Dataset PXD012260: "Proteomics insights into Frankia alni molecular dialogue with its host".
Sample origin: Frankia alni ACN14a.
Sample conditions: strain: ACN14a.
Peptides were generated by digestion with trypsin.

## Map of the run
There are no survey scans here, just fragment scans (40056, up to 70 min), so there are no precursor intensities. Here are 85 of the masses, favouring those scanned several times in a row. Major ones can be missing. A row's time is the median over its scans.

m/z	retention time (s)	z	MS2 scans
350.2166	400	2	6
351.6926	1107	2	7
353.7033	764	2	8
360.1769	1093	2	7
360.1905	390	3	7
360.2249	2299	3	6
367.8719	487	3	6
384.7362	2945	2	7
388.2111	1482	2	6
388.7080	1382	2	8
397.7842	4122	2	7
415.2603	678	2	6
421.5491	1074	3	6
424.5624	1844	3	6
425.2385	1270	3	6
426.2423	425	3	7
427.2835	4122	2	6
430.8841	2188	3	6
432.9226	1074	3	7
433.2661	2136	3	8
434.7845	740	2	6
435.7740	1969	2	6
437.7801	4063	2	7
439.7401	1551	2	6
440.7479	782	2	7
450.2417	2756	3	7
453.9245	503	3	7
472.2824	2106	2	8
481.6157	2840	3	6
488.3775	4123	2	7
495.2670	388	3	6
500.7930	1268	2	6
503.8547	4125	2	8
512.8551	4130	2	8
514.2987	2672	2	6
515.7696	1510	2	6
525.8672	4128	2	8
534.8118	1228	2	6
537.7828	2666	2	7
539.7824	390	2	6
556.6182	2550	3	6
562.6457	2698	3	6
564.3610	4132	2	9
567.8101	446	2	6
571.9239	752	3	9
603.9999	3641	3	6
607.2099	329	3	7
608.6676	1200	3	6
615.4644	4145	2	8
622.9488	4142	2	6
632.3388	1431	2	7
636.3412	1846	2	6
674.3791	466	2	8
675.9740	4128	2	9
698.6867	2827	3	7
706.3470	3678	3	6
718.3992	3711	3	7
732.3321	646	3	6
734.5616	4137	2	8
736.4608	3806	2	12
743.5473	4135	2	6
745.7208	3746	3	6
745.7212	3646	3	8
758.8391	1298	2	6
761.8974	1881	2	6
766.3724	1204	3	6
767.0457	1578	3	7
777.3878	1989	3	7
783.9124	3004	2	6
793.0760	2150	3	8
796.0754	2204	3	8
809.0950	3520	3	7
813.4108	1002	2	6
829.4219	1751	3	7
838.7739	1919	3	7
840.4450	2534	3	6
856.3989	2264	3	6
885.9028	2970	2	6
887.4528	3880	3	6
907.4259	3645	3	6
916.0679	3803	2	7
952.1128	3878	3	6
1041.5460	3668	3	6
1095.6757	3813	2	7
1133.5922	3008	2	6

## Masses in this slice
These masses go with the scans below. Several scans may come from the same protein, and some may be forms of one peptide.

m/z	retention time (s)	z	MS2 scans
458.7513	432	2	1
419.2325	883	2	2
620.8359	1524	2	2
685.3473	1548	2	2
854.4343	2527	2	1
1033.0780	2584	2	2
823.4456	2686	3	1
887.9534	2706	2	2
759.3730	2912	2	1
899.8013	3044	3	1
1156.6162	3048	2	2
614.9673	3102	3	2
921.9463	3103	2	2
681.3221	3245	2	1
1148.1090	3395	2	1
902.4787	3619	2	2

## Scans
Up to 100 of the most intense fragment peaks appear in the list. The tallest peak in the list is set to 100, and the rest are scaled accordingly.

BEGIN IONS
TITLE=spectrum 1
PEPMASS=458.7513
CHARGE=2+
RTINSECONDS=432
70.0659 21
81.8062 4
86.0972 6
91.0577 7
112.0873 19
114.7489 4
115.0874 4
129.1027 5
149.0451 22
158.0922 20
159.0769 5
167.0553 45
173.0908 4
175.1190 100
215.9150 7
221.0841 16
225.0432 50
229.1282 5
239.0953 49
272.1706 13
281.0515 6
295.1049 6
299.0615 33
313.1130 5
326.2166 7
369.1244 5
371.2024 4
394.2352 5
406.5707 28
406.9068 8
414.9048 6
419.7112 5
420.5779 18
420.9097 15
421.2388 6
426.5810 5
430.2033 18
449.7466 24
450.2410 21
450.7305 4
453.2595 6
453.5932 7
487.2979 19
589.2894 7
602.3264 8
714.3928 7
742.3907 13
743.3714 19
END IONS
Marked peaks:
  175.1190 y1 +R
  487.2979 y4 +QLA
  602.3264 y5 +D
  159.0769 b2 +AS
  430.2033 b4 +RD
  742.3907 b7 +QLA
  158.0922 y1-NH3
  229.1282 y2-NH3
  371.2024 y6-NH3++
  714.3928 a7
  449.7466 parent-H2O++
  450.2410 parent-NH3++
  86.0972 imm L/I
  112.0873 imm R-NH3
Putative peptide: ASRDQLAR 95%
From: ATP synthase subunit alpha (atpA, Q0RDB2)

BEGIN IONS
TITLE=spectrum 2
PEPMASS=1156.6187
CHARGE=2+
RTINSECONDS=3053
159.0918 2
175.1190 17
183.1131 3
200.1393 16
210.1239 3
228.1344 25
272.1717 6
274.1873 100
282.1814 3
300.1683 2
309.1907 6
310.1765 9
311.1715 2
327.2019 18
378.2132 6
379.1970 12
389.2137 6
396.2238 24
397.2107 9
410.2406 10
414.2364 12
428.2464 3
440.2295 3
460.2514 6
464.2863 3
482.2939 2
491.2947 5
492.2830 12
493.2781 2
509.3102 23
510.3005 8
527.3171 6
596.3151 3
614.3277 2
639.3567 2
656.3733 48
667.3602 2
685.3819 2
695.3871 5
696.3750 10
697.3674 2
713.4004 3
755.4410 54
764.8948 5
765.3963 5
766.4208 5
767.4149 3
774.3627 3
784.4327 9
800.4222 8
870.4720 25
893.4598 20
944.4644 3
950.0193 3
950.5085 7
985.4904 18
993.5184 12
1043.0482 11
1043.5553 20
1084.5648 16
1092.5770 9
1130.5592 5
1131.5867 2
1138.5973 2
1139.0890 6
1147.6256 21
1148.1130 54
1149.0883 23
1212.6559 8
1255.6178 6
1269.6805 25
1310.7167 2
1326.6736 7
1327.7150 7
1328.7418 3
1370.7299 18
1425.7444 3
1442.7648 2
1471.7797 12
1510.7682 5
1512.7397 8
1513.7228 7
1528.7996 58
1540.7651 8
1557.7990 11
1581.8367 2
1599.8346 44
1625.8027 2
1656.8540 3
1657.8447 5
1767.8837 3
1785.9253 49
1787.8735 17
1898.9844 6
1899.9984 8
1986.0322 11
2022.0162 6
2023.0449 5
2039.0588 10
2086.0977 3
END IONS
Marked peaks:
  175.1190 y1 +R
  274.1873 y2 +V
  389.2137 y3 +D
  460.2514 y4 +A
  656.3733 y6 +PV
  755.4410 y7 +V
  870.4720 y8 +D
  985.4904 y9 +D
  1084.5648 y10 +V
  1212.6559 y11 +K
  1269.6805 y12 +G
  1370.7299 y13 +T
  1471.7797 y14 +T
  1528.7996 y15 +G
  764.8948 y15++
  1599.8346 y16 +A
  800.4222 y16++
  1785.9253 y17 +W
  893.4598 y17++
  1898.9844 y18 +I
  1986.0322 y19 +S
  993.5184 y19++
  1043.0482 y20++ +V
  1092.5770 y21++ +V
  228.1344 b2 +QV
  327.2019 b3 +V
  414.2364 b4 +S
  527.3171 b5 +I
  713.4004 b6 +W
  784.4327 b7 +A
  1043.5553 b10 +GTT
  1442.7648 b14
  1557.7990 b15 +D
  1656.8540 b16 +V
  2039.0588 b20
  639.3567 y6-NH3
  1510.7682 y15-H2O
  1581.8367 y16-H2O
  1767.8837 y17-H2O
  210.1239 b2-H2O
  309.1907 b3-H2O
  310.1765 b3-NH3
  396.2238 b4-H2O
  397.2107 b4-NH3
  509.3102 b5-H2O
  510.3005 b5-NH3
  695.3871 b6-H2O
  696.3750 b6-NH3
  766.4208 b7-H2O
  767.4149 b7-NH3
  1310.7167 b13-NH3
  1425.7444 b14-NH3
  1540.7651 b15-NH3
  2022.0162 b20-NH3
  200.1393 a2
  1147.6256 parent-H2O++
  1148.1130 parent-NH3++
  300.1683 internal IW
  159.0918 imm W
  765.3963 y15++ iso1
  1657.8447 b16 iso1
  1899.9984 y18 iso1
Putative peptide: QVVSIWAGTTGKVDDVPVADVR 99%
From: ATP synthase subunit alpha (atpA, Q0RDB2)

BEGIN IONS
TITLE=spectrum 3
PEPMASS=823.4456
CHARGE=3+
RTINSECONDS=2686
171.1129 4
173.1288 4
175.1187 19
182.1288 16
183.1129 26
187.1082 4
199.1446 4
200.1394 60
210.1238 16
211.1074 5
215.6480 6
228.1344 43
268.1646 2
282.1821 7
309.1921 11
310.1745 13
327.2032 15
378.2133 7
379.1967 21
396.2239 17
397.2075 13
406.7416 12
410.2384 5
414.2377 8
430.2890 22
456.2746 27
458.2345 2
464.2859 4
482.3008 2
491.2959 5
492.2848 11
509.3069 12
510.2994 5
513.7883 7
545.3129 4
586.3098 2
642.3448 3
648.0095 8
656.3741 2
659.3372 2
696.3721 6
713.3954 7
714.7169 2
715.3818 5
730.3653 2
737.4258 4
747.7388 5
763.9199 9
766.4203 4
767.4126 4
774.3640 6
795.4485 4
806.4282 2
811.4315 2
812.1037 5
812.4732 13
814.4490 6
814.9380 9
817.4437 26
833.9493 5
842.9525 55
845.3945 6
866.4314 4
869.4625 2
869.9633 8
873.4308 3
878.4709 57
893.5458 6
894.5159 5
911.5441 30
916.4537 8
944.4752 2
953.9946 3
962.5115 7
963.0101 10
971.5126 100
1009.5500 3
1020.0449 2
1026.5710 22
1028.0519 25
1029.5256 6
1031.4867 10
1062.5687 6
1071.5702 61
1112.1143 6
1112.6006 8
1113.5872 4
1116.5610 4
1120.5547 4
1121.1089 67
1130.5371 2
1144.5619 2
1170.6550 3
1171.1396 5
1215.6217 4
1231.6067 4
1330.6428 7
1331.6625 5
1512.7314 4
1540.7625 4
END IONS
Against scan 2, the neutral mass is about 156.09 Da heavier. Shared peaks include that scan's b2, b3, b4, b6 and y1. Shifted by that mass: scan 2's y2 to 430.2890 (y3 here), y3 to 545.3129 (y4 here), y6 to 812.4732 (y7 here), y7 to 911.5441 (y8 here), y8 to 1026.5710 (y9 here).
Marked peaks:
  175.1187 y1 +R
  430.2890 y3 +VR
  215.6480 y3++
  545.3129 y4 +D
  812.4732 y7 +PVA
  406.7416 y7++
  911.5441 y8 +V
  456.2746 y8++
  1026.5710 y9 +D
  513.7883 y9++
  763.9199 y14++
  814.4490 y15++ +T
  842.9525 y16++ +G
  878.4709 y17++ +A
  971.5126 y18++ +W
  1028.0519 y19++ +I
  1071.5702 y20++ +S
  714.7169 y20+++
  1121.1089 y21++ +V
  747.7388 y21+++
  228.1344 b2 +QV
  327.2032 b3 +V
  414.2377 b4 +S
  713.3954 b6 +IW
  962.5115 b19++
  795.4485 y7-NH3
  894.5159 y8-NH3
  1009.5500 y9-NH3
  833.9493 y16-H2O++
  869.4625 y17-H2O++
  869.9633 y17-NH3++
  1062.5687 y20-H2O++
  1112.6006 y21-NH3++
  210.1238 b2-H2O
  211.1074 b2-NH3
  309.1921 b3-H2O
  310.1745 b3-NH3
  396.2239 b4-H2O
  397.2075 b4-NH3
  509.3069 b5-H2O
  696.3721 b6-NH3
  766.4203 b7-H2O
  767.4126 b7-NH3
  1540.7625 b15-NH3
  953.9946 b19-NH3++
  200.1394 a2
  817.4437 parent-H2O+++
  171.1129 internal VA
  187.1082 internal VS
  199.1446 internal VV
  268.1646 internal PVA
  963.0101 b19++ iso1
Putative peptide: QVVSIWAGTTGKVDDVPVADVRR 99%
From: ATP synthase subunit alpha (atpA, Q0RDB2)

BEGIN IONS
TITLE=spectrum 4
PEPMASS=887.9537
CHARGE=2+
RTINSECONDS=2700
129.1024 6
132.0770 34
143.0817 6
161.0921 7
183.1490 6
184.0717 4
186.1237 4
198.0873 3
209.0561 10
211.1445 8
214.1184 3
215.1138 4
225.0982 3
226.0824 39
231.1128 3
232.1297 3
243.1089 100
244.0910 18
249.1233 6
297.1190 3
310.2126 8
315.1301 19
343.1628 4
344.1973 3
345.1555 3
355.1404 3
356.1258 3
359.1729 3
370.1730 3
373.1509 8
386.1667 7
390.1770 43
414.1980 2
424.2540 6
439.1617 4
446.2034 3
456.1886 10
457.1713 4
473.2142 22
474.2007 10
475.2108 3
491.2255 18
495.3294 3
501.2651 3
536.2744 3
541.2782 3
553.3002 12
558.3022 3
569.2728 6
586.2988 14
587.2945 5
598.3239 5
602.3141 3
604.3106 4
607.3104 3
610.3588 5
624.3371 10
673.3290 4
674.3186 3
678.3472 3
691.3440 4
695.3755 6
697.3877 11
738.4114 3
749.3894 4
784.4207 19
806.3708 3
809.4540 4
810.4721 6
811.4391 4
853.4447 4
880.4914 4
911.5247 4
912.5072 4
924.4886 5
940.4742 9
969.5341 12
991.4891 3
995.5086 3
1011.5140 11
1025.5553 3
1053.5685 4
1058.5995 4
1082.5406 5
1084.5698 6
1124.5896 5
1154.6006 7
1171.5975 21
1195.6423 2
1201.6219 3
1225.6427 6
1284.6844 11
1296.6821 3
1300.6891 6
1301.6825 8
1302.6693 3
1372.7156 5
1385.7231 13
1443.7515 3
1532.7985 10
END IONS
Marked peaks:
  161.0921 y2 +AA
  232.1297 y3 +A
  475.2108 y5 +NE
  784.4207 y8 +PLV
  912.5072 y9 +K
  969.5341 y10 +G
  1084.5698 y11 +D
  1171.5975 y12 +S
  586.2988 y12++
  1284.6844 y13 +L
  1385.7231 y14 +T
  1532.7985 y15 +F
  243.1089 b2 +NQ
  390.1770 b3 +F
  491.2255 b4 +T
  604.3106 b5 +L
  691.3440 b6 +S
  806.3708 b7 +D
  991.4891 b9 +GK
  1201.6219 b11 +PL
  1300.6891 b12 +V
  143.0817 y2-H2O
  214.1184 y3-H2O
  343.1628 y4-H2O
  225.0982 b2-H2O
  226.0824 b2-NH3
  373.1509 b3-NH3
  473.2142 b4-H2O
  474.2007 b4-NH3
  673.3290 b6-H2O
  674.3186 b6-NH3
  215.1138 a2
  183.1490 internal PL-CO
  186.1237 internal GK
  211.1445 internal PL
  231.1128 internal FT-H2O
  244.0910 internal NE
  249.1233 internal FT
  297.1190 internal NEA-H2O
  310.2126 internal PLV
  315.1301 internal NEA
  386.1667 internal NEAA
  414.1980 internal VNEA
  424.2540 internal PLVN
  553.3002 internal PLVNE
  624.3371 internal PLVNEA
  1301.6825 b12 iso1
Putative peptide: NQFTLSDGKPLVNEAAA 99%
From: ATP synthase subunit alpha (atpA, Q0RDB2)

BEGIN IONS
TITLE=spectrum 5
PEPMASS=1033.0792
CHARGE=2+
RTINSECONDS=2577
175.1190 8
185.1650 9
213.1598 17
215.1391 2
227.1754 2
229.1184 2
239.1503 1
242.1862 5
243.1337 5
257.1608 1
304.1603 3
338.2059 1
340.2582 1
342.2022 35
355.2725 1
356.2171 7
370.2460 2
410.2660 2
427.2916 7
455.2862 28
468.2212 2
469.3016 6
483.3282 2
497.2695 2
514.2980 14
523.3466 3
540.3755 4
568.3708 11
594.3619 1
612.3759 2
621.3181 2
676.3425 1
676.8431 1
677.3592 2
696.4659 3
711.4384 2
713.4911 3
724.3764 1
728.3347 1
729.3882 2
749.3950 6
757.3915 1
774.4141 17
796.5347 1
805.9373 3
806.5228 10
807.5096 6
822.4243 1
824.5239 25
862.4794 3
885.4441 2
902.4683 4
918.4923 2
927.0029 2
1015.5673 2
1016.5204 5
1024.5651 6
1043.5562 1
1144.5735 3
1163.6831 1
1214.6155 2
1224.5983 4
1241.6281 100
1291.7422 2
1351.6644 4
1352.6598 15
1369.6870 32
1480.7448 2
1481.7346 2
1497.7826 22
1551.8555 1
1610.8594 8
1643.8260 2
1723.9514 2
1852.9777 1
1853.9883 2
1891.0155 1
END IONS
Marked peaks:
  175.1190 y1 +R
  304.1603 y2 +E
  514.2980 y4 +PI
  677.3592 y5 +Y
  774.4141 y6 +P
  902.4683 y7 +Q
  1016.5204 y8 +N
  1144.5735 y9 +Q
  1241.6281 y10 +P
  621.3181 y10++
  1369.6870 y11 +Q
  1497.7826 y12 +K
  749.3950 y12++
  1610.8594 y13 +L
  805.9373 y13++
  1723.9514 y14 +L
  862.4794 y14++
  1852.9777 y15 +E
  927.0029 y15++
  213.1598 b2 +LV
  342.2022 b3 +E
  455.2862 b4 +L
  568.3708 b5 +L
  696.4659 b6 +K
  824.5239 b7 +Q
  1163.6831 b10 +PQN
  1291.7422 b11 +Q
  1551.8555 b13 +PY
  497.2695 y4-NH3
  757.3915 y6-NH3
  885.4441 y7-NH3
  1224.5983 y10-NH3
  1351.6644 y11-H2O
  1352.6598 y11-NH3
  676.3425 y11-H2O++
  1480.7448 y12-NH3
  918.4923 y15-NH3++
  185.1650 a2
  427.2916 a4
  540.3755 a5
  796.5347 a7
  1024.5651 parent-NH3++
  215.1391 internal EL-CO
  227.1754 internal LL
  229.1184 internal VE
  242.1862 internal LK
  243.1337 internal EL
  257.1608 internal KQ
  338.2059 internal ELL-H2O
  355.2725 internal LLK
  356.2171 internal ELL
  370.2460 internal LKQ
  468.2212 internal QPQN
  483.3282 internal LLKQ
  728.3347 internal PQNQPY
  676.8431 y11-H2O++ iso1
  1853.9883 y15 iso1
Putative peptide: LVELLKQPQNQPYPIER 99%
From: ATP synthase subunit alpha (atpA, Q0RDB2)

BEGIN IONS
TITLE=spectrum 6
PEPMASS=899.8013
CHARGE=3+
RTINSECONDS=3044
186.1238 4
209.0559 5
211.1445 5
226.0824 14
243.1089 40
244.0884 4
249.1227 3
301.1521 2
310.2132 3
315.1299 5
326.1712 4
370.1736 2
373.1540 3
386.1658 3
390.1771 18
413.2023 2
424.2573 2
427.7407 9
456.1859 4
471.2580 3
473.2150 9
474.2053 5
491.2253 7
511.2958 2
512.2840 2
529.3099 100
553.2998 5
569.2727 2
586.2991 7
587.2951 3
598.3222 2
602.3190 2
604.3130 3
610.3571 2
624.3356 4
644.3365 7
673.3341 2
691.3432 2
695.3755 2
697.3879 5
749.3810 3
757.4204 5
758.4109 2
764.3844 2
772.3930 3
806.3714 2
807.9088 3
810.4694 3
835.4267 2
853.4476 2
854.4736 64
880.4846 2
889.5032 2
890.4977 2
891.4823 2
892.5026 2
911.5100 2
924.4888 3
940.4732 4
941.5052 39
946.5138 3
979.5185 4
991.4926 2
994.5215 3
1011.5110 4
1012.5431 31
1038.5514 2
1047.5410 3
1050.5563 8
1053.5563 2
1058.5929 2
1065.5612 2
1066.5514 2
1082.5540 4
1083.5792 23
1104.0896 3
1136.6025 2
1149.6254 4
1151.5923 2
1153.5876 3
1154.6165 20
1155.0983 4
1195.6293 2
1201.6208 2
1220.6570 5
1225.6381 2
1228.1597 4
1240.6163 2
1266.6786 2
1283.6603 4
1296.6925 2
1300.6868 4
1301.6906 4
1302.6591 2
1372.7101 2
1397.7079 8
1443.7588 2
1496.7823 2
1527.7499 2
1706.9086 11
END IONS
Relative to scan 4, this peptide measures about 922.49 Da heavier. Recurring here: that scan's b3, b4, b5, b6, b7, b9, b11 and b12. Shifted by that mass, divided by the ion's charge: that scan's y2 to 1083.5792 (y11 here), y3 to 1154.6165 (y12 here), y5 to 1397.7079 (y14 here), y8 to 1706.9086 (y17 here), y12++ to 1047.5410 (y21++ here).
Marked peaks:
  529.3099 y5
  644.3365 y6 +D
  757.4204 y7 +L
  854.4736 y8 +P
  427.7407 y8++
  941.5052 y9 +S
  471.2580 y9++
  1012.5431 y10 +A
  1083.5792 y11 +A
  1154.6165 y12 +A
  1283.6603 y13 +E
  1397.7079 y14 +N
  1496.7823 y15 +V
  1706.9086 y17 +PL
  946.5138 y19++ +GK
  1047.5410 y21++ +SD
  1104.0896 y22++ +L
  243.1089 b2 +NQ
  390.1771 b3 +F
  491.2253 b4 +T
  604.3130 b5 +L
  691.3432 b6 +S
  806.3714 b7 +D
  991.4926 b9 +GK
  1201.6208 b11 +PL
  1300.6868 b12 +V
  772.3930 b14++ +NE
  807.9088 b15++ +A
  511.2958 y5-H2O
  512.2840 y5-NH3
  1065.5612 y11-H2O
  1066.5514 y11-NH3
  1136.6025 y12-H2O
  226.0824 b2-NH3
  373.1540 b3-NH3
  473.2150 b4-H2O
  586.2991 b5-H2O
  673.3341 b6-H2O
  186.1238 internal GK
  211.1445 internal PL
  249.1227 internal FT
  301.1521 internal DGK
  310.2132 internal PLV
  315.1299 internal NEA
  326.1712 internal PLD
  386.1658 internal NEAA
  413.2023 internal SPLD
  424.2573 internal PLVN
  553.2998 internal PLVNE
  624.3356 internal PLVNEA
  1301.6906 b12 iso1
Putative peptide: NQFTLSDGKPLVNEAAASPLDPSAVR 99%
From: ATP synthase subunit alpha (atpA, Q0RDB2)

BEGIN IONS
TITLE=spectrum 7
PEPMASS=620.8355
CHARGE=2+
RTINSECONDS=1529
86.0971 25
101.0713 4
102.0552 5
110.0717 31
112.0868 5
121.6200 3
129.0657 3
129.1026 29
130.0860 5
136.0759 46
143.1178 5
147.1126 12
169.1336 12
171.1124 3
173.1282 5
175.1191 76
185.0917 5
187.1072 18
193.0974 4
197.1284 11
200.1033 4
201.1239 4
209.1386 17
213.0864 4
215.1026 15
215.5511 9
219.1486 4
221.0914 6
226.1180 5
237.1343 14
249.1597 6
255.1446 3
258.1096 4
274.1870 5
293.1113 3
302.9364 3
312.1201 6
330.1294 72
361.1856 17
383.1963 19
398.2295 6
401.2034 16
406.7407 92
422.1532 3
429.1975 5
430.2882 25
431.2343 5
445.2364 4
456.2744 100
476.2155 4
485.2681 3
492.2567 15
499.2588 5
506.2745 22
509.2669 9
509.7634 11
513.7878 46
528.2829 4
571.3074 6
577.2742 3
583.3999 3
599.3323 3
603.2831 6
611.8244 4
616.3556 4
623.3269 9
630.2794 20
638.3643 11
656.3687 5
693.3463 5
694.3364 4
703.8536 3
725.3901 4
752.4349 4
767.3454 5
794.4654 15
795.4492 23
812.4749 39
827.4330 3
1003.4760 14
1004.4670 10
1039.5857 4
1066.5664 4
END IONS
Relative to scan 3, the neutral mass is about 1227.66 Da lighter. Shared peaks include that scan's y1, y3, y7, y7++, y8++ and y9++.
Marked peaks:
  175.1191 y1 +R
  430.2882 y3 +VR
  616.3556 y5 +AD
  812.4749 y7 +PV
  406.7407 y7++
  456.2744 y8++ +V
  513.7878 y9++ +D
  571.3074 y10++ +D
  215.1026 b2 +VD
  330.1294 b3 +D
  429.1975 b4 +V
  599.3323 y5-NH3
  794.4654 y7-H2O
  795.4492 y7-NH3
  398.2295 y7-NH3++
  312.1201 b3-H2O
  187.1072 a2
  401.2034 a4
  611.8244 parent-H2O++
  143.1178 internal VA-CO
  169.1336 internal VP-CO
  171.1124 internal VA
  197.1284 internal VP
  638.3643 internal PVADVR
  112.0868 imm R-NH3
Putative peptide: VDDVPVADVRR 99%
From: ATP synthase subunit alpha (atpA, Q0RDB2)

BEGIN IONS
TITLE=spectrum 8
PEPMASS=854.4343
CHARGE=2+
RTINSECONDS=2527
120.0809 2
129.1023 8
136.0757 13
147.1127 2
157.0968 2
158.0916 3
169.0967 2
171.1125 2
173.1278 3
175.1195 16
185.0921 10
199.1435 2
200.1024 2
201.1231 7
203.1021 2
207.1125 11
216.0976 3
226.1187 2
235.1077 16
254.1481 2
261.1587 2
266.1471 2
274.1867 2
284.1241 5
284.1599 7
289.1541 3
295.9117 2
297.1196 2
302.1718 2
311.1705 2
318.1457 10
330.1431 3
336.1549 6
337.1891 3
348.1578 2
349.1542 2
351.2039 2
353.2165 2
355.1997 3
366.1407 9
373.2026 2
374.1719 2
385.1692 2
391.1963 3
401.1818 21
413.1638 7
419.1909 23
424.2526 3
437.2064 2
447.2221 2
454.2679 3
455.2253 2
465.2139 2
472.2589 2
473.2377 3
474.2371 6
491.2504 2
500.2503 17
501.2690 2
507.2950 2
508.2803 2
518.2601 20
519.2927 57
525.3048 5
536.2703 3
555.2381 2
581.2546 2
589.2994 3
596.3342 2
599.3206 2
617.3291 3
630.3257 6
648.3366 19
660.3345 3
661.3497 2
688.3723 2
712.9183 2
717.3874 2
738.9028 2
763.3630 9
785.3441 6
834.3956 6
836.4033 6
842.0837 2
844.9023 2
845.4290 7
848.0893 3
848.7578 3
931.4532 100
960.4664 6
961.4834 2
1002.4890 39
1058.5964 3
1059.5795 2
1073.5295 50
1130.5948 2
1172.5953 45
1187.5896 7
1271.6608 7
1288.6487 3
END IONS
Marked peaks:
  147.1127 y1 +K
  351.2039 y3 +GF
  519.2927 y5 +PA
  648.3366 y6 +E
  763.3630 y7 +D
  834.3956 y8 +A
  931.4532 y9 +P
  1002.4890 y10 +A
  1073.5295 y11 +A
  1172.5953 y12 +V
  1271.6608 y13 +V
  235.1077 b2 +AY
  336.1549 b3 +T
  437.2064 b4 +T
  536.2703 b5 +V
  129.1023 y1-H2O
  630.3257 y6-H2O
  318.1457 b3-H2O
  419.1909 b4-H2O
  518.2601 b5-H2O
  617.3291 b6-H2O
  688.3723 b7-H2O
  207.1125 a2
  508.2803 a5
  845.4290 parent-H2O++
  169.0967 internal AP
  171.1125 internal VA
  173.1278 internal TV-CO
  185.0921 internal TT-H2O
  199.1435 internal VV
  201.1231 internal TV
  203.1021 internal TT
  226.1187 internal PAG
  284.1241 internal PAD
  284.1599 internal TTV-H2O
  302.1718 internal TTV
  311.1705 internal AAPA
  413.1638 internal PADE
  581.2546 internal PADEPA
  120.0809 imm F
  136.0757 imm Y
Putative peptide: AYTTVVAAPADEPAGFK 99%
From: ATP synthase subunit alpha (atpA, Q0RDB2)

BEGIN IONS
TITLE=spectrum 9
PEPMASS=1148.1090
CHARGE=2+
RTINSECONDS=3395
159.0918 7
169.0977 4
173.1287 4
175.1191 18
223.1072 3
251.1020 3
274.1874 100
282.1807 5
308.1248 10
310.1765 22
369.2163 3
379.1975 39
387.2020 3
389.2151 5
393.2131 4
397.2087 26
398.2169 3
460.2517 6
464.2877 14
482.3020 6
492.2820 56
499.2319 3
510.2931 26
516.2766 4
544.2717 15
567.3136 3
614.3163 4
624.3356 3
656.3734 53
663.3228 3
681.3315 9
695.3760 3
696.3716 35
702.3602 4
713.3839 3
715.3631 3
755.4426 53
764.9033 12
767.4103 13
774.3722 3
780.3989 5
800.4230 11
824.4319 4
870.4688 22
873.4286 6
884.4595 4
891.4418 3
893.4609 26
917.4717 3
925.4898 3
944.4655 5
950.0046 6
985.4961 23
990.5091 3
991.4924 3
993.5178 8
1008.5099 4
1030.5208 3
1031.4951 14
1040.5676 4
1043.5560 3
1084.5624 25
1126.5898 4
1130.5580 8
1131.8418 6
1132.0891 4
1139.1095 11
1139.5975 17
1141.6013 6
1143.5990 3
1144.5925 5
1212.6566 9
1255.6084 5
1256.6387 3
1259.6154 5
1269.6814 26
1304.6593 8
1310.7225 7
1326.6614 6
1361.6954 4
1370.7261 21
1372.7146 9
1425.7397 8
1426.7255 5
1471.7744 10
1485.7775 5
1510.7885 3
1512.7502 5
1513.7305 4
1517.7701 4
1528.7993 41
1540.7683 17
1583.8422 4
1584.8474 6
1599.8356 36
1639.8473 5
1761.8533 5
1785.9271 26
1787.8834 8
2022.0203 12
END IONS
Against scan 2, this peptide measures about 17.02 Da lighter. Recurring here: scan 2's y14, y15, y15++, y16, y16++, y17, y17++ and y19++. Moved by the same mass: that scan's b3 to 310.1765, b4 to 397.2087, b5 to 510.2931, b6 to 696.3716, b7 to 767.4103.
Marked peaks:
  175.1191 y1 +R
  274.1874 y2 +V
  389.2151 y3 +D
  460.2517 y4 +A
  656.3734 y6 +PV
  755.4426 y7 +V
  870.4688 y8 +D
  985.4961 y9 +D
  1084.5624 y10 +V
  1212.6566 y11 +K
  1269.6814 y12 +G
  1370.7261 y13 +T
  1471.7744 y14 +T
  1528.7993 y15 +G
  764.9033 y15++
  1599.8356 y16 +A
  800.4230 y16++
  1785.9271 y17 +W
  893.4609 y17++
  950.0046 y18++ +I
  993.5178 y19++ +S
  310.1765 b3 +(-17.03)-QVV
  397.2087 b4 +S
  510.2931 b5 +I
  696.3716 b6 +W
  767.4103 b7 +A
  824.4319 b8 +G
  1310.7225 b13
  1425.7397 b14 +D
  1540.7683 b15 +D
  1639.8473 b16 +V
  2022.0203 b20
  1510.7885 y15-H2O
  884.4595 y17-H2O++
  379.1975 b4-H2O
  492.2820 b5-H2O
  1008.5099 b10-H2O
  282.1807 a3
  369.2163 a4
  1139.5975 parent-NH3++
  387.2020 internal SIW
  159.0918 imm W
Putative peptide: (-17.03)-QVVSIWAGTTGKVDDVPVADVR 90%
From: ATP synthase subunit alpha (atpA, Q0RDB2)
Probably co-isolated: SYGLLDENVYTFIVHPDANK/2 at m/z 1148.07, with b2 251.1020, b3 308.1248, y5 544.2717, y6 681.3315, y7 780.3989, y10 1141.6013, y11 1304.6593, y13 1517.7701, y15 1761.8533

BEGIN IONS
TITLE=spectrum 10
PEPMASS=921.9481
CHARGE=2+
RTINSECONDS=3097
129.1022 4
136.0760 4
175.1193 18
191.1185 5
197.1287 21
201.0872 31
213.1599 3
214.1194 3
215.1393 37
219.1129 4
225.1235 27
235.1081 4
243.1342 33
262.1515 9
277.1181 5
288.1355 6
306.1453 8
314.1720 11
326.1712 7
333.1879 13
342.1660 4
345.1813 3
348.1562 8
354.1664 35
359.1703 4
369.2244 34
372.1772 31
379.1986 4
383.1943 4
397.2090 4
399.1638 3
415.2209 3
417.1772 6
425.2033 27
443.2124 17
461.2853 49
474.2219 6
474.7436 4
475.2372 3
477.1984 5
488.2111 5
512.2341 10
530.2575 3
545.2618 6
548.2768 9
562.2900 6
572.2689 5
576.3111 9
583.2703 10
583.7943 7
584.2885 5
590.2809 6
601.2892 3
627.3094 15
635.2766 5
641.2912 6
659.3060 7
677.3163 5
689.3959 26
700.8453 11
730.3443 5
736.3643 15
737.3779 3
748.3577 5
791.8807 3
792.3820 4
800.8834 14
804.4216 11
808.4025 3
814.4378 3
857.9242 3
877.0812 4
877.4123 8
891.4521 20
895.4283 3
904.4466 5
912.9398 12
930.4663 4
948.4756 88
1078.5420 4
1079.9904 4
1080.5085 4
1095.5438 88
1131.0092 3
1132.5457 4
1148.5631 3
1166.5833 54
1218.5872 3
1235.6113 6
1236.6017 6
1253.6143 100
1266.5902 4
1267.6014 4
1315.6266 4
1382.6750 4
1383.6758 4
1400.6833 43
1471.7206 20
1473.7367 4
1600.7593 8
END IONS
Marked peaks:
  175.1193 y1 +R
  262.1515 y2 +S
  333.1879 y3 +A
  461.2853 y4 +K
  576.3111 y5 +D
  689.3959 y6 +L
  804.4216 y7 +D
  891.4521 y8 +S
  948.4756 y9 +G
  474.7436 y9++
  1095.5438 y10 +F
  548.2768 y10++
  1166.5833 y11 +A
  583.7943 y11++
  1253.6143 y12 +S
  627.3094 y12++
  1400.6833 y13 +F
  700.8453 y13++
  1471.7206 y14 +A
  736.3643 y14++
  1600.7593 y15 +E
  800.8834 y15++
  243.1342 b2 +EL
  372.1772 b3 +E
  443.2124 b4 +A
  590.2809 b5 +F
  677.3163 b6 +S
  748.3577 b7 +A
  895.4283 b8 +F
  930.4663 y9-H2O
  1148.5631 y11-H2O
  1235.6113 y12-H2O
  1382.6750 y13-H2O
  791.8807 y15-H2O++
  225.1235 b2-H2O
  354.1664 b3-H2O
  425.2033 b4-H2O
  572.2689 b5-H2O
  659.3060 b6-H2O
  730.3443 b7-H2O
  877.4123 b8-H2O
  215.1393 a2
  415.2209 a4
  562.2900 a5
  912.9398 parent-H2O++
  191.1185 internal AF-CO
  201.0872 internal EA
  219.1129 internal AF
  235.1081 internal FS
  288.1355 internal AFS-H2O
  306.1453 internal AFS
  314.1720 internal LEA
  348.1562 internal EAF
  792.3820 y15-H2O++ iso1
  1383.6758 y13-H2O iso1
Putative peptide: ELEAFSAFGSDLDKASR 99%
From: ATP synthase subunit alpha (atpA, Q0RDB2)

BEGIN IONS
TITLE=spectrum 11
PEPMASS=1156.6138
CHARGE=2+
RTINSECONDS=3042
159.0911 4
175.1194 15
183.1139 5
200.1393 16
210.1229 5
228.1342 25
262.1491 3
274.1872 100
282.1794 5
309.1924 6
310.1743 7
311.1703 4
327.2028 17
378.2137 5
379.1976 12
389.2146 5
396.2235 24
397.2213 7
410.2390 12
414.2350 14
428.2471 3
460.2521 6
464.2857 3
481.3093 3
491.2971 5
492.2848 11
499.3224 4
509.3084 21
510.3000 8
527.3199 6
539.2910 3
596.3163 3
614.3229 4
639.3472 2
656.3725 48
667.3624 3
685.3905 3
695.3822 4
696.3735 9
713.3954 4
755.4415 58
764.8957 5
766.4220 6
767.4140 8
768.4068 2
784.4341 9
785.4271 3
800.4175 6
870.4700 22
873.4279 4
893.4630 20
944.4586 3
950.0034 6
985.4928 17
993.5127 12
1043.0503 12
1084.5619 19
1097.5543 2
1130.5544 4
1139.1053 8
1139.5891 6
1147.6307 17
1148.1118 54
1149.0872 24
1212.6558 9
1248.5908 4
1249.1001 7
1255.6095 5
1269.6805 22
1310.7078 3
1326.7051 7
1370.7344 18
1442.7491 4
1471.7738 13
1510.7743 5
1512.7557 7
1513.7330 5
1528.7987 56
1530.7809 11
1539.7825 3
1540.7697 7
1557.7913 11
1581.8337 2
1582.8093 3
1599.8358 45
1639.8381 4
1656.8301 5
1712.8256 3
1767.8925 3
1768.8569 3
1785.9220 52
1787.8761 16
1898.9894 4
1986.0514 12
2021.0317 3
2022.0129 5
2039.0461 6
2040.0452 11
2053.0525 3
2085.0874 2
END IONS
Same precursor as scan 2 and at about the same time. Shared peaks include that scan's y16, y16++, y17, y17++, y18, y19, y19++ and y20++.
Marked peaks:
  175.1194 y1 +R
  274.1872 y2 +V
  389.2146 y3 +D
  460.2521 y4 +A
  656.3725 y6 +PV
  755.4415 y7 +V
  870.4700 y8 +D
  985.4928 y9 +D
  1084.5619 y10 +V
  1212.6558 y11 +K
  1269.6805 y12 +G
  1370.7344 y13 +T
  1471.7738 y14 +T
  1528.7987 y15 +G
  764.8957 y15++
  1599.8358 y16 +A
  800.4175 y16++
  1785.9220 y17 +W
  893.4630 y17++
  1898.9894 y18 +I
  950.0034 y18++
  1986.0514 y19 +S
  993.5127 y19++
  2085.0874 y20 +V
  1043.0503 y20++
  228.1342 b2 +QV
  327.2028 b3 +V
  414.2350 b4 +S
  527.3199 b5 +I
  713.3954 b6 +W
  784.4341 b7 +A
  1442.7491 b14
  1557.7913 b15 +D
  2039.0461 b20
  639.3472 y6-NH3
  1510.7743 y15-H2O
  1581.8337 y16-H2O
  1582.8093 y16-NH3
  1767.8925 y17-H2O
  210.1229 b2-H2O
  309.1924 b3-H2O
  310.1743 b3-NH3
  396.2235 b4-H2O
  509.3084 b5-H2O
  695.3822 b6-H2O
  696.3735 b6-NH3
  766.4220 b7-H2O
  767.4140 b7-NH3
  1310.7078 b13-NH3
  1539.7825 b15-H2O
  1540.7697 b15-NH3
  1639.8381 b16-NH3
  2021.0317 b20-H2O
  2022.0129 b20-NH3
  200.1393 a2
  499.3224 a5
  1148.1118 parent-NH3++
  159.0911 imm W
  2040.0452 b20 iso1
Putative peptide: QVVSIWAGTTGKVDDVPVADVR 99%
From: ATP synthase subunit alpha (atpA, Q0RDB2)

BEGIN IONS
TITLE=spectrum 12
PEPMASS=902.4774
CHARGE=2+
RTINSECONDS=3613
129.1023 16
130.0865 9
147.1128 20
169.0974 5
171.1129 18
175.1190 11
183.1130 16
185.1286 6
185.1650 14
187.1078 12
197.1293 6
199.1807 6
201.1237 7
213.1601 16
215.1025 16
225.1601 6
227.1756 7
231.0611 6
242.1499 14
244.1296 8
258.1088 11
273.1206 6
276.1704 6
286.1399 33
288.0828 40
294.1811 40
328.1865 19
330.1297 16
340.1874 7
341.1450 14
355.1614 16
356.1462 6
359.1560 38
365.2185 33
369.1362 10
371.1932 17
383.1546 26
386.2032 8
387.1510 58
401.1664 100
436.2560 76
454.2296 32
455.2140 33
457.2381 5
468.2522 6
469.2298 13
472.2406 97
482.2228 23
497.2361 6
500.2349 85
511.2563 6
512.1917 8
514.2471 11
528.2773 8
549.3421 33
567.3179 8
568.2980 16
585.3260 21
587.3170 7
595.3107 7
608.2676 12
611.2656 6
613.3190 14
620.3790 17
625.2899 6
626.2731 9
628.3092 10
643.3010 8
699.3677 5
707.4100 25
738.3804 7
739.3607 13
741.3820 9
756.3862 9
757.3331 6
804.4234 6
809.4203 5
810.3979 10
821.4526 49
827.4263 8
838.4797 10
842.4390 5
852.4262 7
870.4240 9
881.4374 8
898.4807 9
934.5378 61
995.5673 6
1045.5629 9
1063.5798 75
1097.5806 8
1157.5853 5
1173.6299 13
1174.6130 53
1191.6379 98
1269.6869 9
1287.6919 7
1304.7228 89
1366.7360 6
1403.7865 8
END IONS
Marked peaks:
  147.1128 y1 +K
  294.1811 y2 +F
  365.2185 y3 +A
  436.2560 y4 +A
  549.3421 y5 +I
  620.3790 y6 +A
  707.4100 y7 +S
  821.4526 y8 +N
  934.5378 y9 +L
  1063.5798 y10 +E
  1191.6379 y11 +Q
  1304.7228 y12 +I
  1403.7865 y13 +V
  171.1129 b2 +LG
  286.1399 b3 +D
  401.1664 b4 +D
  500.2349 b5 +V
  613.3190 b6 +I
  741.3820 b7 +Q
  870.4240 b8 +E
  129.1023 y1-H2O
  130.0865 y1-NH3
  276.1704 y2-H2O
  804.4234 y8-NH3
  1045.5629 y10-H2O
  1173.6299 y11-H2O
  1174.6130 y11-NH3
  587.3170 y11-H2O++
  1287.6919 y12-NH3
  383.1546 b4-H2O
  482.2228 b5-H2O
  595.3107 b6-H2O
  472.2406 a5
  585.3260 a6
  185.1286 internal AI
  185.1650 internal VI-CO
  187.1078 internal DV-CO
  213.1601 internal VI
  215.1025 internal DV
  231.0611 internal DD
  242.1499 internal IQ
  258.1088 internal QE
  273.1206 internal NSA
  288.0828 internal GDD
  328.1865 internal DVI
  330.1297 internal DDV
  371.1932 internal IQE
  386.2032 internal LNSA
  387.1510 internal GDDV
Putative peptide: LGDDVIQELNSAIAAFK 99%
From: ATP synthase subunit alpha (atpA, Q0RDB2)

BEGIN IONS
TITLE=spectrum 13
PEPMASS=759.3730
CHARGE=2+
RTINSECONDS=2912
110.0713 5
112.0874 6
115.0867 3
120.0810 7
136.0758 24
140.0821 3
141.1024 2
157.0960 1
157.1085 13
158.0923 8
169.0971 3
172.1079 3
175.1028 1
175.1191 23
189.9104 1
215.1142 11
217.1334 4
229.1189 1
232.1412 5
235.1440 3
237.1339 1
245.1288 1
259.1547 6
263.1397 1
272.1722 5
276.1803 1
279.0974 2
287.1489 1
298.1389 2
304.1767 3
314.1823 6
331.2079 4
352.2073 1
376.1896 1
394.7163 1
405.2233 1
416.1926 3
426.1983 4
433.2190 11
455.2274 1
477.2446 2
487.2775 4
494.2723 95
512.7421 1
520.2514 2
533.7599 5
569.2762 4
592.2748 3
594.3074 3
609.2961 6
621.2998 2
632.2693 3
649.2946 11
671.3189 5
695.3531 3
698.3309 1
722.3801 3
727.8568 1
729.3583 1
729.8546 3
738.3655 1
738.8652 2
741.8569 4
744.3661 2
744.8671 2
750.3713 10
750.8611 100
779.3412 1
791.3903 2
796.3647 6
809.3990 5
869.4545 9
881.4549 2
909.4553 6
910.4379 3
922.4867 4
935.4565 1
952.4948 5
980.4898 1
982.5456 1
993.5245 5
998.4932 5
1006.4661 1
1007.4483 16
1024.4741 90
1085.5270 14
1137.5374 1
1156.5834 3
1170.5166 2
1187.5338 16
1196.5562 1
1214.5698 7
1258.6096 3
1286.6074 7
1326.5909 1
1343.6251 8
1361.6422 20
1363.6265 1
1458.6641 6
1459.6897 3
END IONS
Marked peaks:
  175.1191 y1 +R
  232.1412 y2 +G
  331.2079 y3 +V
  494.2723 y4 +Y
  609.2961 y5 +D
  722.3801 y6 +L
  869.4545 y7 +F
  998.4932 y8 +E
  1085.5270 y9 +S
  1214.5698 y10 +E
  1361.6422 y11 +F
  304.1767 b2 +RF
  433.2190 b3 +E
  520.2514 b4 +S
  649.2946 b5 +E
  796.3647 b6 +F
  909.4553 b7 +L
  455.2274 b7++
  1024.4741 b8 +D
  512.7421 b8++
  1187.5338 b9 +Y
  1286.6074 b10 +V
  1343.6251 b11 +G
  157.1085 y1-H2O
  158.0923 y1-NH3
  215.1142 y2-NH3
  314.1823 y3-NH3
  477.2446 y4-NH3
  592.2748 y5-NH3
  980.4898 y8-H2O
  1196.5562 y10-H2O
  287.1489 b2-NH3
  416.1926 b3-NH3
  632.2693 b5-NH3
  779.3412 b6-NH3
  1006.4661 b8-H2O
  1007.4483 b8-NH3
  1170.5166 b9-NH3
  1326.5909 b11-NH3
  276.1803 a2
  405.2233 a3
  621.2998 a5
  881.4549 a7
  1258.6096 a10
  750.3713 parent-H2O++
  750.8611 parent-NH3++
  157.0960 internal VG
  229.1189 internal LD
  235.1440 internal YV-CO
  263.1397 internal YV
  279.0974 internal DY
  376.1896 internal FLD
  112.0874 imm R-NH3
  120.0810 imm F
  136.0758 imm Y
Putative peptide: RFESEFLDYVGR 99%
From: ATP synthase subunit alpha (atpA, Q0RDB2)

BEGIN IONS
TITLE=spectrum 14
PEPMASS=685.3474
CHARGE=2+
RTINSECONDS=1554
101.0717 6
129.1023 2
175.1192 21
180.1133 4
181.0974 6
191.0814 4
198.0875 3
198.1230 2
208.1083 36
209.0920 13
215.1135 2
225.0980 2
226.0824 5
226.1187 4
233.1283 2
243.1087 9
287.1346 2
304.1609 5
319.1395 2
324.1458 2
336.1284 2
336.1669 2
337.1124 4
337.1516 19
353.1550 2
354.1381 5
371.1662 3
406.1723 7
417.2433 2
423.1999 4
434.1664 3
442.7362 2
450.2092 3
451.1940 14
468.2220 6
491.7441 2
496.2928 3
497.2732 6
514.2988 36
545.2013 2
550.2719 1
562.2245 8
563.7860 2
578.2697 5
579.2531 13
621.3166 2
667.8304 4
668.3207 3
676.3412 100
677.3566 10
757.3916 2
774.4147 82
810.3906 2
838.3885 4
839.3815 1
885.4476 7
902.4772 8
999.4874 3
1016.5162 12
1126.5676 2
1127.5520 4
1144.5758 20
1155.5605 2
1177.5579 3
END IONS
Relative to scan 5, the neutral mass is about 695.46 Da lighter. Shared peaks include scan 5's y2, y4, y5, y6, y7, y8, y9 and y10++. Shifted by that mass: scan 5's b10 to 468.2220 (b4 here).
Marked peaks:
  175.1192 y1 +R
  304.1609 y2 +E
  417.2433 y3 +I
  514.2988 y4 +P
  677.3566 y5 +Y
  774.4147 y6 +P
  902.4772 y7 +Q
  1016.5162 y8 +N
  1144.5758 y9 +Q
  621.3166 y10++ +P
  226.1187 b2 +QP
  468.2220 b4 +QN
  287.1346 y2-NH3
  496.2928 y4-H2O
  497.2732 y4-NH3
  757.3916 y6-NH3
  885.4476 y7-NH3
  442.7362 y7-H2O++
  999.4874 y8-NH3
  1126.5676 y9-H2O
  1127.5520 y9-NH3
  563.7860 y9-H2O++
  208.1083 b2-H2O
  209.0920 b2-NH3
  336.1669 b3-H2O
  337.1516 b3-NH3
  450.2092 b4-H2O
  451.1940 b4-NH3
  578.2697 b5-H2O
  579.2531 b5-NH3
  838.3885 b7-H2O
  1177.5579 b10-H2O
  101.0717 a1
  198.1230 a2
  676.3412 parent-H2O++
  215.1135 internal QN-CO
  243.1087 internal QN
  371.1662 internal QNQ
Putative peptide: QPQNQPYPIER 99%
From: ATP synthase subunit alpha (atpA, Q0RDB2)

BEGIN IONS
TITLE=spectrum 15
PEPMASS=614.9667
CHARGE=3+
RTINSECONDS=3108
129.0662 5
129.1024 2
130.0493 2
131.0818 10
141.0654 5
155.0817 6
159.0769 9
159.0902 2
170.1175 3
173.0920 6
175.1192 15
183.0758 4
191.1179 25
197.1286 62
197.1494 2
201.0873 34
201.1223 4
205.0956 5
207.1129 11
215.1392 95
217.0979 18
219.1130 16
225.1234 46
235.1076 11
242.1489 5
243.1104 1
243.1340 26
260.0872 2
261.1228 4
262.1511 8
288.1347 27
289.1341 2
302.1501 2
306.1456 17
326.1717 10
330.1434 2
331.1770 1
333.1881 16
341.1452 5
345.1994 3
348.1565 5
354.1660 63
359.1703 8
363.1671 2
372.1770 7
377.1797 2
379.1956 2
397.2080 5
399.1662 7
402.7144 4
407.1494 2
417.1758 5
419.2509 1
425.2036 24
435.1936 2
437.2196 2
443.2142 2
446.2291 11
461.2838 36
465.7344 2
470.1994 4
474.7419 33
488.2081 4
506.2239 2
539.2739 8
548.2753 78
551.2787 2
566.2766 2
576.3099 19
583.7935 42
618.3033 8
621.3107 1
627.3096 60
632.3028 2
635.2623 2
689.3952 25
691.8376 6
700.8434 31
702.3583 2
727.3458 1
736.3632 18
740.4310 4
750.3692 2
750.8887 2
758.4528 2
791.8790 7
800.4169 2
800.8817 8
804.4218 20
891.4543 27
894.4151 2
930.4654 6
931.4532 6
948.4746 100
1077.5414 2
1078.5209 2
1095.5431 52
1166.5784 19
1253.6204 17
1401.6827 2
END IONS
Same neutral mass as scan 10, in a different charge state and at about the same time. Recurring here: scan 10's y10++, y11, y11++, y12, y12++, y13++, y14++ and y15++.
Marked peaks:
  175.1192 y1 +R
  262.1511 y2 +S
  333.1881 y3 +A
  461.2838 y4 +K
  576.3099 y5 +D
  689.3952 y6 +L
  345.1994 y6++
  804.4218 y7 +D
  402.7144 y7++
  891.4543 y8 +S
  446.2291 y8++
  948.4746 y9 +G
  474.7419 y9++
  1095.5431 y10 +F
  548.2753 y10++
  1166.5784 y11 +A
  583.7935 y11++
  1253.6204 y12 +S
  627.3096 y12++
  700.8434 y13++ +F
  736.3632 y14++ +A
  800.8817 y15++ +E
  243.1340 b2 +EL
  372.1770 b3 +E
  443.2142 b4 +A
  930.4654 y9-H2O
  931.4532 y9-NH3
  465.7344 y9-H2O++
  1077.5414 y10-H2O
  1078.5209 y10-NH3
  539.2739 y10-H2O++
  618.3033 y12-H2O++
  691.8376 y13-H2O++
  791.8790 y15-H2O++
  225.1234 b2-H2O
  354.1660 b3-H2O
  425.2036 b4-H2O
  215.1392 a2
  131.0818 internal SA-CO
  141.0654 internal SA-H2O
  159.0769 internal SA
  173.0920 internal EA-CO
  183.0758 internal EA-H2O
  191.1179 internal AF-CO
  201.0873 internal EA
  205.0956 internal FG
  207.1129 internal FS-CO
  217.0979 internal FS-H2O
  219.1130 internal AF
  235.1076 internal FS
  260.0872 internal GSD
  288.1347 internal AFS-H2O
  306.1456 internal AFS
  330.1434 internal EAF-H2O
  348.1565 internal EAF
  363.1671 internal SAFG
  377.1797 internal AFSA
Putative peptide: ELEAFSAFGSDLDKASR 99%
From: ATP synthase subunit alpha (atpA, Q0RDB2)

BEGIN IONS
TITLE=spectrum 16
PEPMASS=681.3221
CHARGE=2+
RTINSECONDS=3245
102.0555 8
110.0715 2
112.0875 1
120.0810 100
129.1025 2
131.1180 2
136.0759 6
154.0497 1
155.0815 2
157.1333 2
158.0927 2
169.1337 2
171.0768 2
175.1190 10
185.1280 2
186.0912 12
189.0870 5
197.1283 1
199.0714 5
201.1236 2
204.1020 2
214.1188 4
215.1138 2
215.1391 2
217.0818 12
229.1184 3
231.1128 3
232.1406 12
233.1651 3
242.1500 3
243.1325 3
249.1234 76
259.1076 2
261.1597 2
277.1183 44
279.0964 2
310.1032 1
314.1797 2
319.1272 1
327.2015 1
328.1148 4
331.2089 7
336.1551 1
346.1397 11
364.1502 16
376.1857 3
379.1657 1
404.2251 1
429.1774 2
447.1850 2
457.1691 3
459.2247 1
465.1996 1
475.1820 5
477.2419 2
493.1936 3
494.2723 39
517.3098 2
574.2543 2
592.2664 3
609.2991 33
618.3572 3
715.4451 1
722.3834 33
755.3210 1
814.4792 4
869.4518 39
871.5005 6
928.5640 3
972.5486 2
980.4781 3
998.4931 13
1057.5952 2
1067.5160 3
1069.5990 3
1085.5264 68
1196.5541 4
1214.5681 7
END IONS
Against scan 13, this peptide measures about 156.10 Da lighter. Shared peaks include that scan's y3, y4, y5, y6, y7, y8, y9 and y10. Moved by the same mass: scan 13's b3 to 277.1183 (b2 here), b4 to 364.1502 (b3 here), b5 to 493.1936 (b4 here).
Marked peaks:
  175.1190 y1 +R
  232.1406 y2 +G
  331.2089 y3 +V
  494.2723 y4 +Y
  609.2991 y5 +D
  722.3834 y6 +L
  869.4518 y7 +F
  998.4931 y8 +E
  1085.5264 y9 +S
  1214.5681 y10 +E
  277.1183 b2 +FE
  364.1502 b3 +S
  493.1936 b4 +E
  158.0927 y1-NH3
  215.1138 y2-NH3
  314.1797 y3-NH3
  477.2419 y4-NH3
  980.4781 y8-H2O
  1067.5160 y9-H2O
  1196.5541 y10-H2O
  259.1076 b2-H2O
  346.1397 b3-H2O
  475.1820 b4-H2O
  249.1234 a2
  336.1551 a3
  465.1996 a4
  189.0870 internal ES-CO
  199.0714 internal ES-H2O
  201.1236 internal LD-CO
  217.0818 internal ES
  229.1184 internal LD
  233.1651 internal FL-CO
  261.1597 internal FL
  279.0964 internal DY
  376.1857 internal FLD
  102.0555 imm E
  112.0875 imm R-NH3
  120.0810 imm F
  136.0759 imm Y
Putative peptide: FESEFLDYVGR 99%
From: ATP synthase subunit alpha (atpA, Q0RDB2)

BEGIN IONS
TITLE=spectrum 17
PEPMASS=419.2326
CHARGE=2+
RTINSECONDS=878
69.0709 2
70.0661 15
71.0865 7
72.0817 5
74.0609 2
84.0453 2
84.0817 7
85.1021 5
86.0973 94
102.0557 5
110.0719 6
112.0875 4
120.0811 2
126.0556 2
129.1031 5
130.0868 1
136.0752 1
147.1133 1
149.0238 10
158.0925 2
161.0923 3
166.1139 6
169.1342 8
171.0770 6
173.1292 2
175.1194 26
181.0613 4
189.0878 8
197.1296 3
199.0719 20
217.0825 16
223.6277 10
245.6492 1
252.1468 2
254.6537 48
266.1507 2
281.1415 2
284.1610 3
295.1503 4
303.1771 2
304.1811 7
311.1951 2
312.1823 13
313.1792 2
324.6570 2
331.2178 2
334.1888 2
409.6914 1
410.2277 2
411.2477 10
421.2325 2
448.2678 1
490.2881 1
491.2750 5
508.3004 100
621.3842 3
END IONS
Marked peaks:
  175.1194 y1 +R
  312.1823 y2 +H
  411.2477 y3 +V
  508.3004 y4 +P
  254.6537 y4++
  621.3842 y5 +I
  311.1951 y5++
  217.0825 b2 +ES
  158.0925 y1-NH3
  295.1503 y2-NH3
  490.2881 y4-H2O
  491.2750 y4-NH3
  199.0719 b2-H2O
  102.0557 a1
  189.0878 a2
  410.2277 parent-H2O++
  169.1342 internal PV-CO
  197.1296 internal PV
  334.1888 internal PVH
  70.0661 imm P
  72.0817 imm V
  84.0453 imm E-H2O
  86.0973 imm L/I
  110.0719 imm H
  112.0875 imm R-NH3
Putative peptide: ESIPVHR 99%
From: ATP synthase subunit alpha (atpA, Q0RDB2)

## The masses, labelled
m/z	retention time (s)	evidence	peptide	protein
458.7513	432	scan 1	ASRDQLAR	atpA
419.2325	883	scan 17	ESIPVHR	atpA
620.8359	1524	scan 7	VDDVPVADVRR	atpA
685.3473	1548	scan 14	QPQNQPYPIER	atpA
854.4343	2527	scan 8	AYTTVVAAPADEPAGFK	atpA
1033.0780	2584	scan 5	LVELLKQPQNQPYPIER	atpA
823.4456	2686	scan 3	QVVSIWAGTTGKVDDVPVADVRR	atpA
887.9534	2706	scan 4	NQFTLSDGKPLVNEAAA	atpA
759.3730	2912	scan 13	RFESEFLDYVGR	atpA
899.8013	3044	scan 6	NQFTLSDGKPLVNEAAASPLDPSAVR	atpA
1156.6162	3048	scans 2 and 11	QVVSIWAGTTGKVDDVPVADVR	atpA
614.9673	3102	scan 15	ELEAFSAFGSDLDKASR	atpA
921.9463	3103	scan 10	ELEAFSAFGSDLDKASR	atpA
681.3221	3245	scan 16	FESEFLDYVGR	atpA
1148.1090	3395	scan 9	(-17.03)-QVVSIWAGTTGKVDDVPVADVR	atpA
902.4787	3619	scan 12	LGDDVIQELNSAIAAFK	atpA

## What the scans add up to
- Scans 1, 2, 3, 4, 5, 6, 7, 8, 9, 10, 11, 12, 13, 14, 15, 16 and 17: 14 peptides of ATP synthase subunit alpha (atpA, Q0RDB2). These scans cover residues 231-247, 403-424, 428-478, 493-535 and 537-543 of its 552 residues.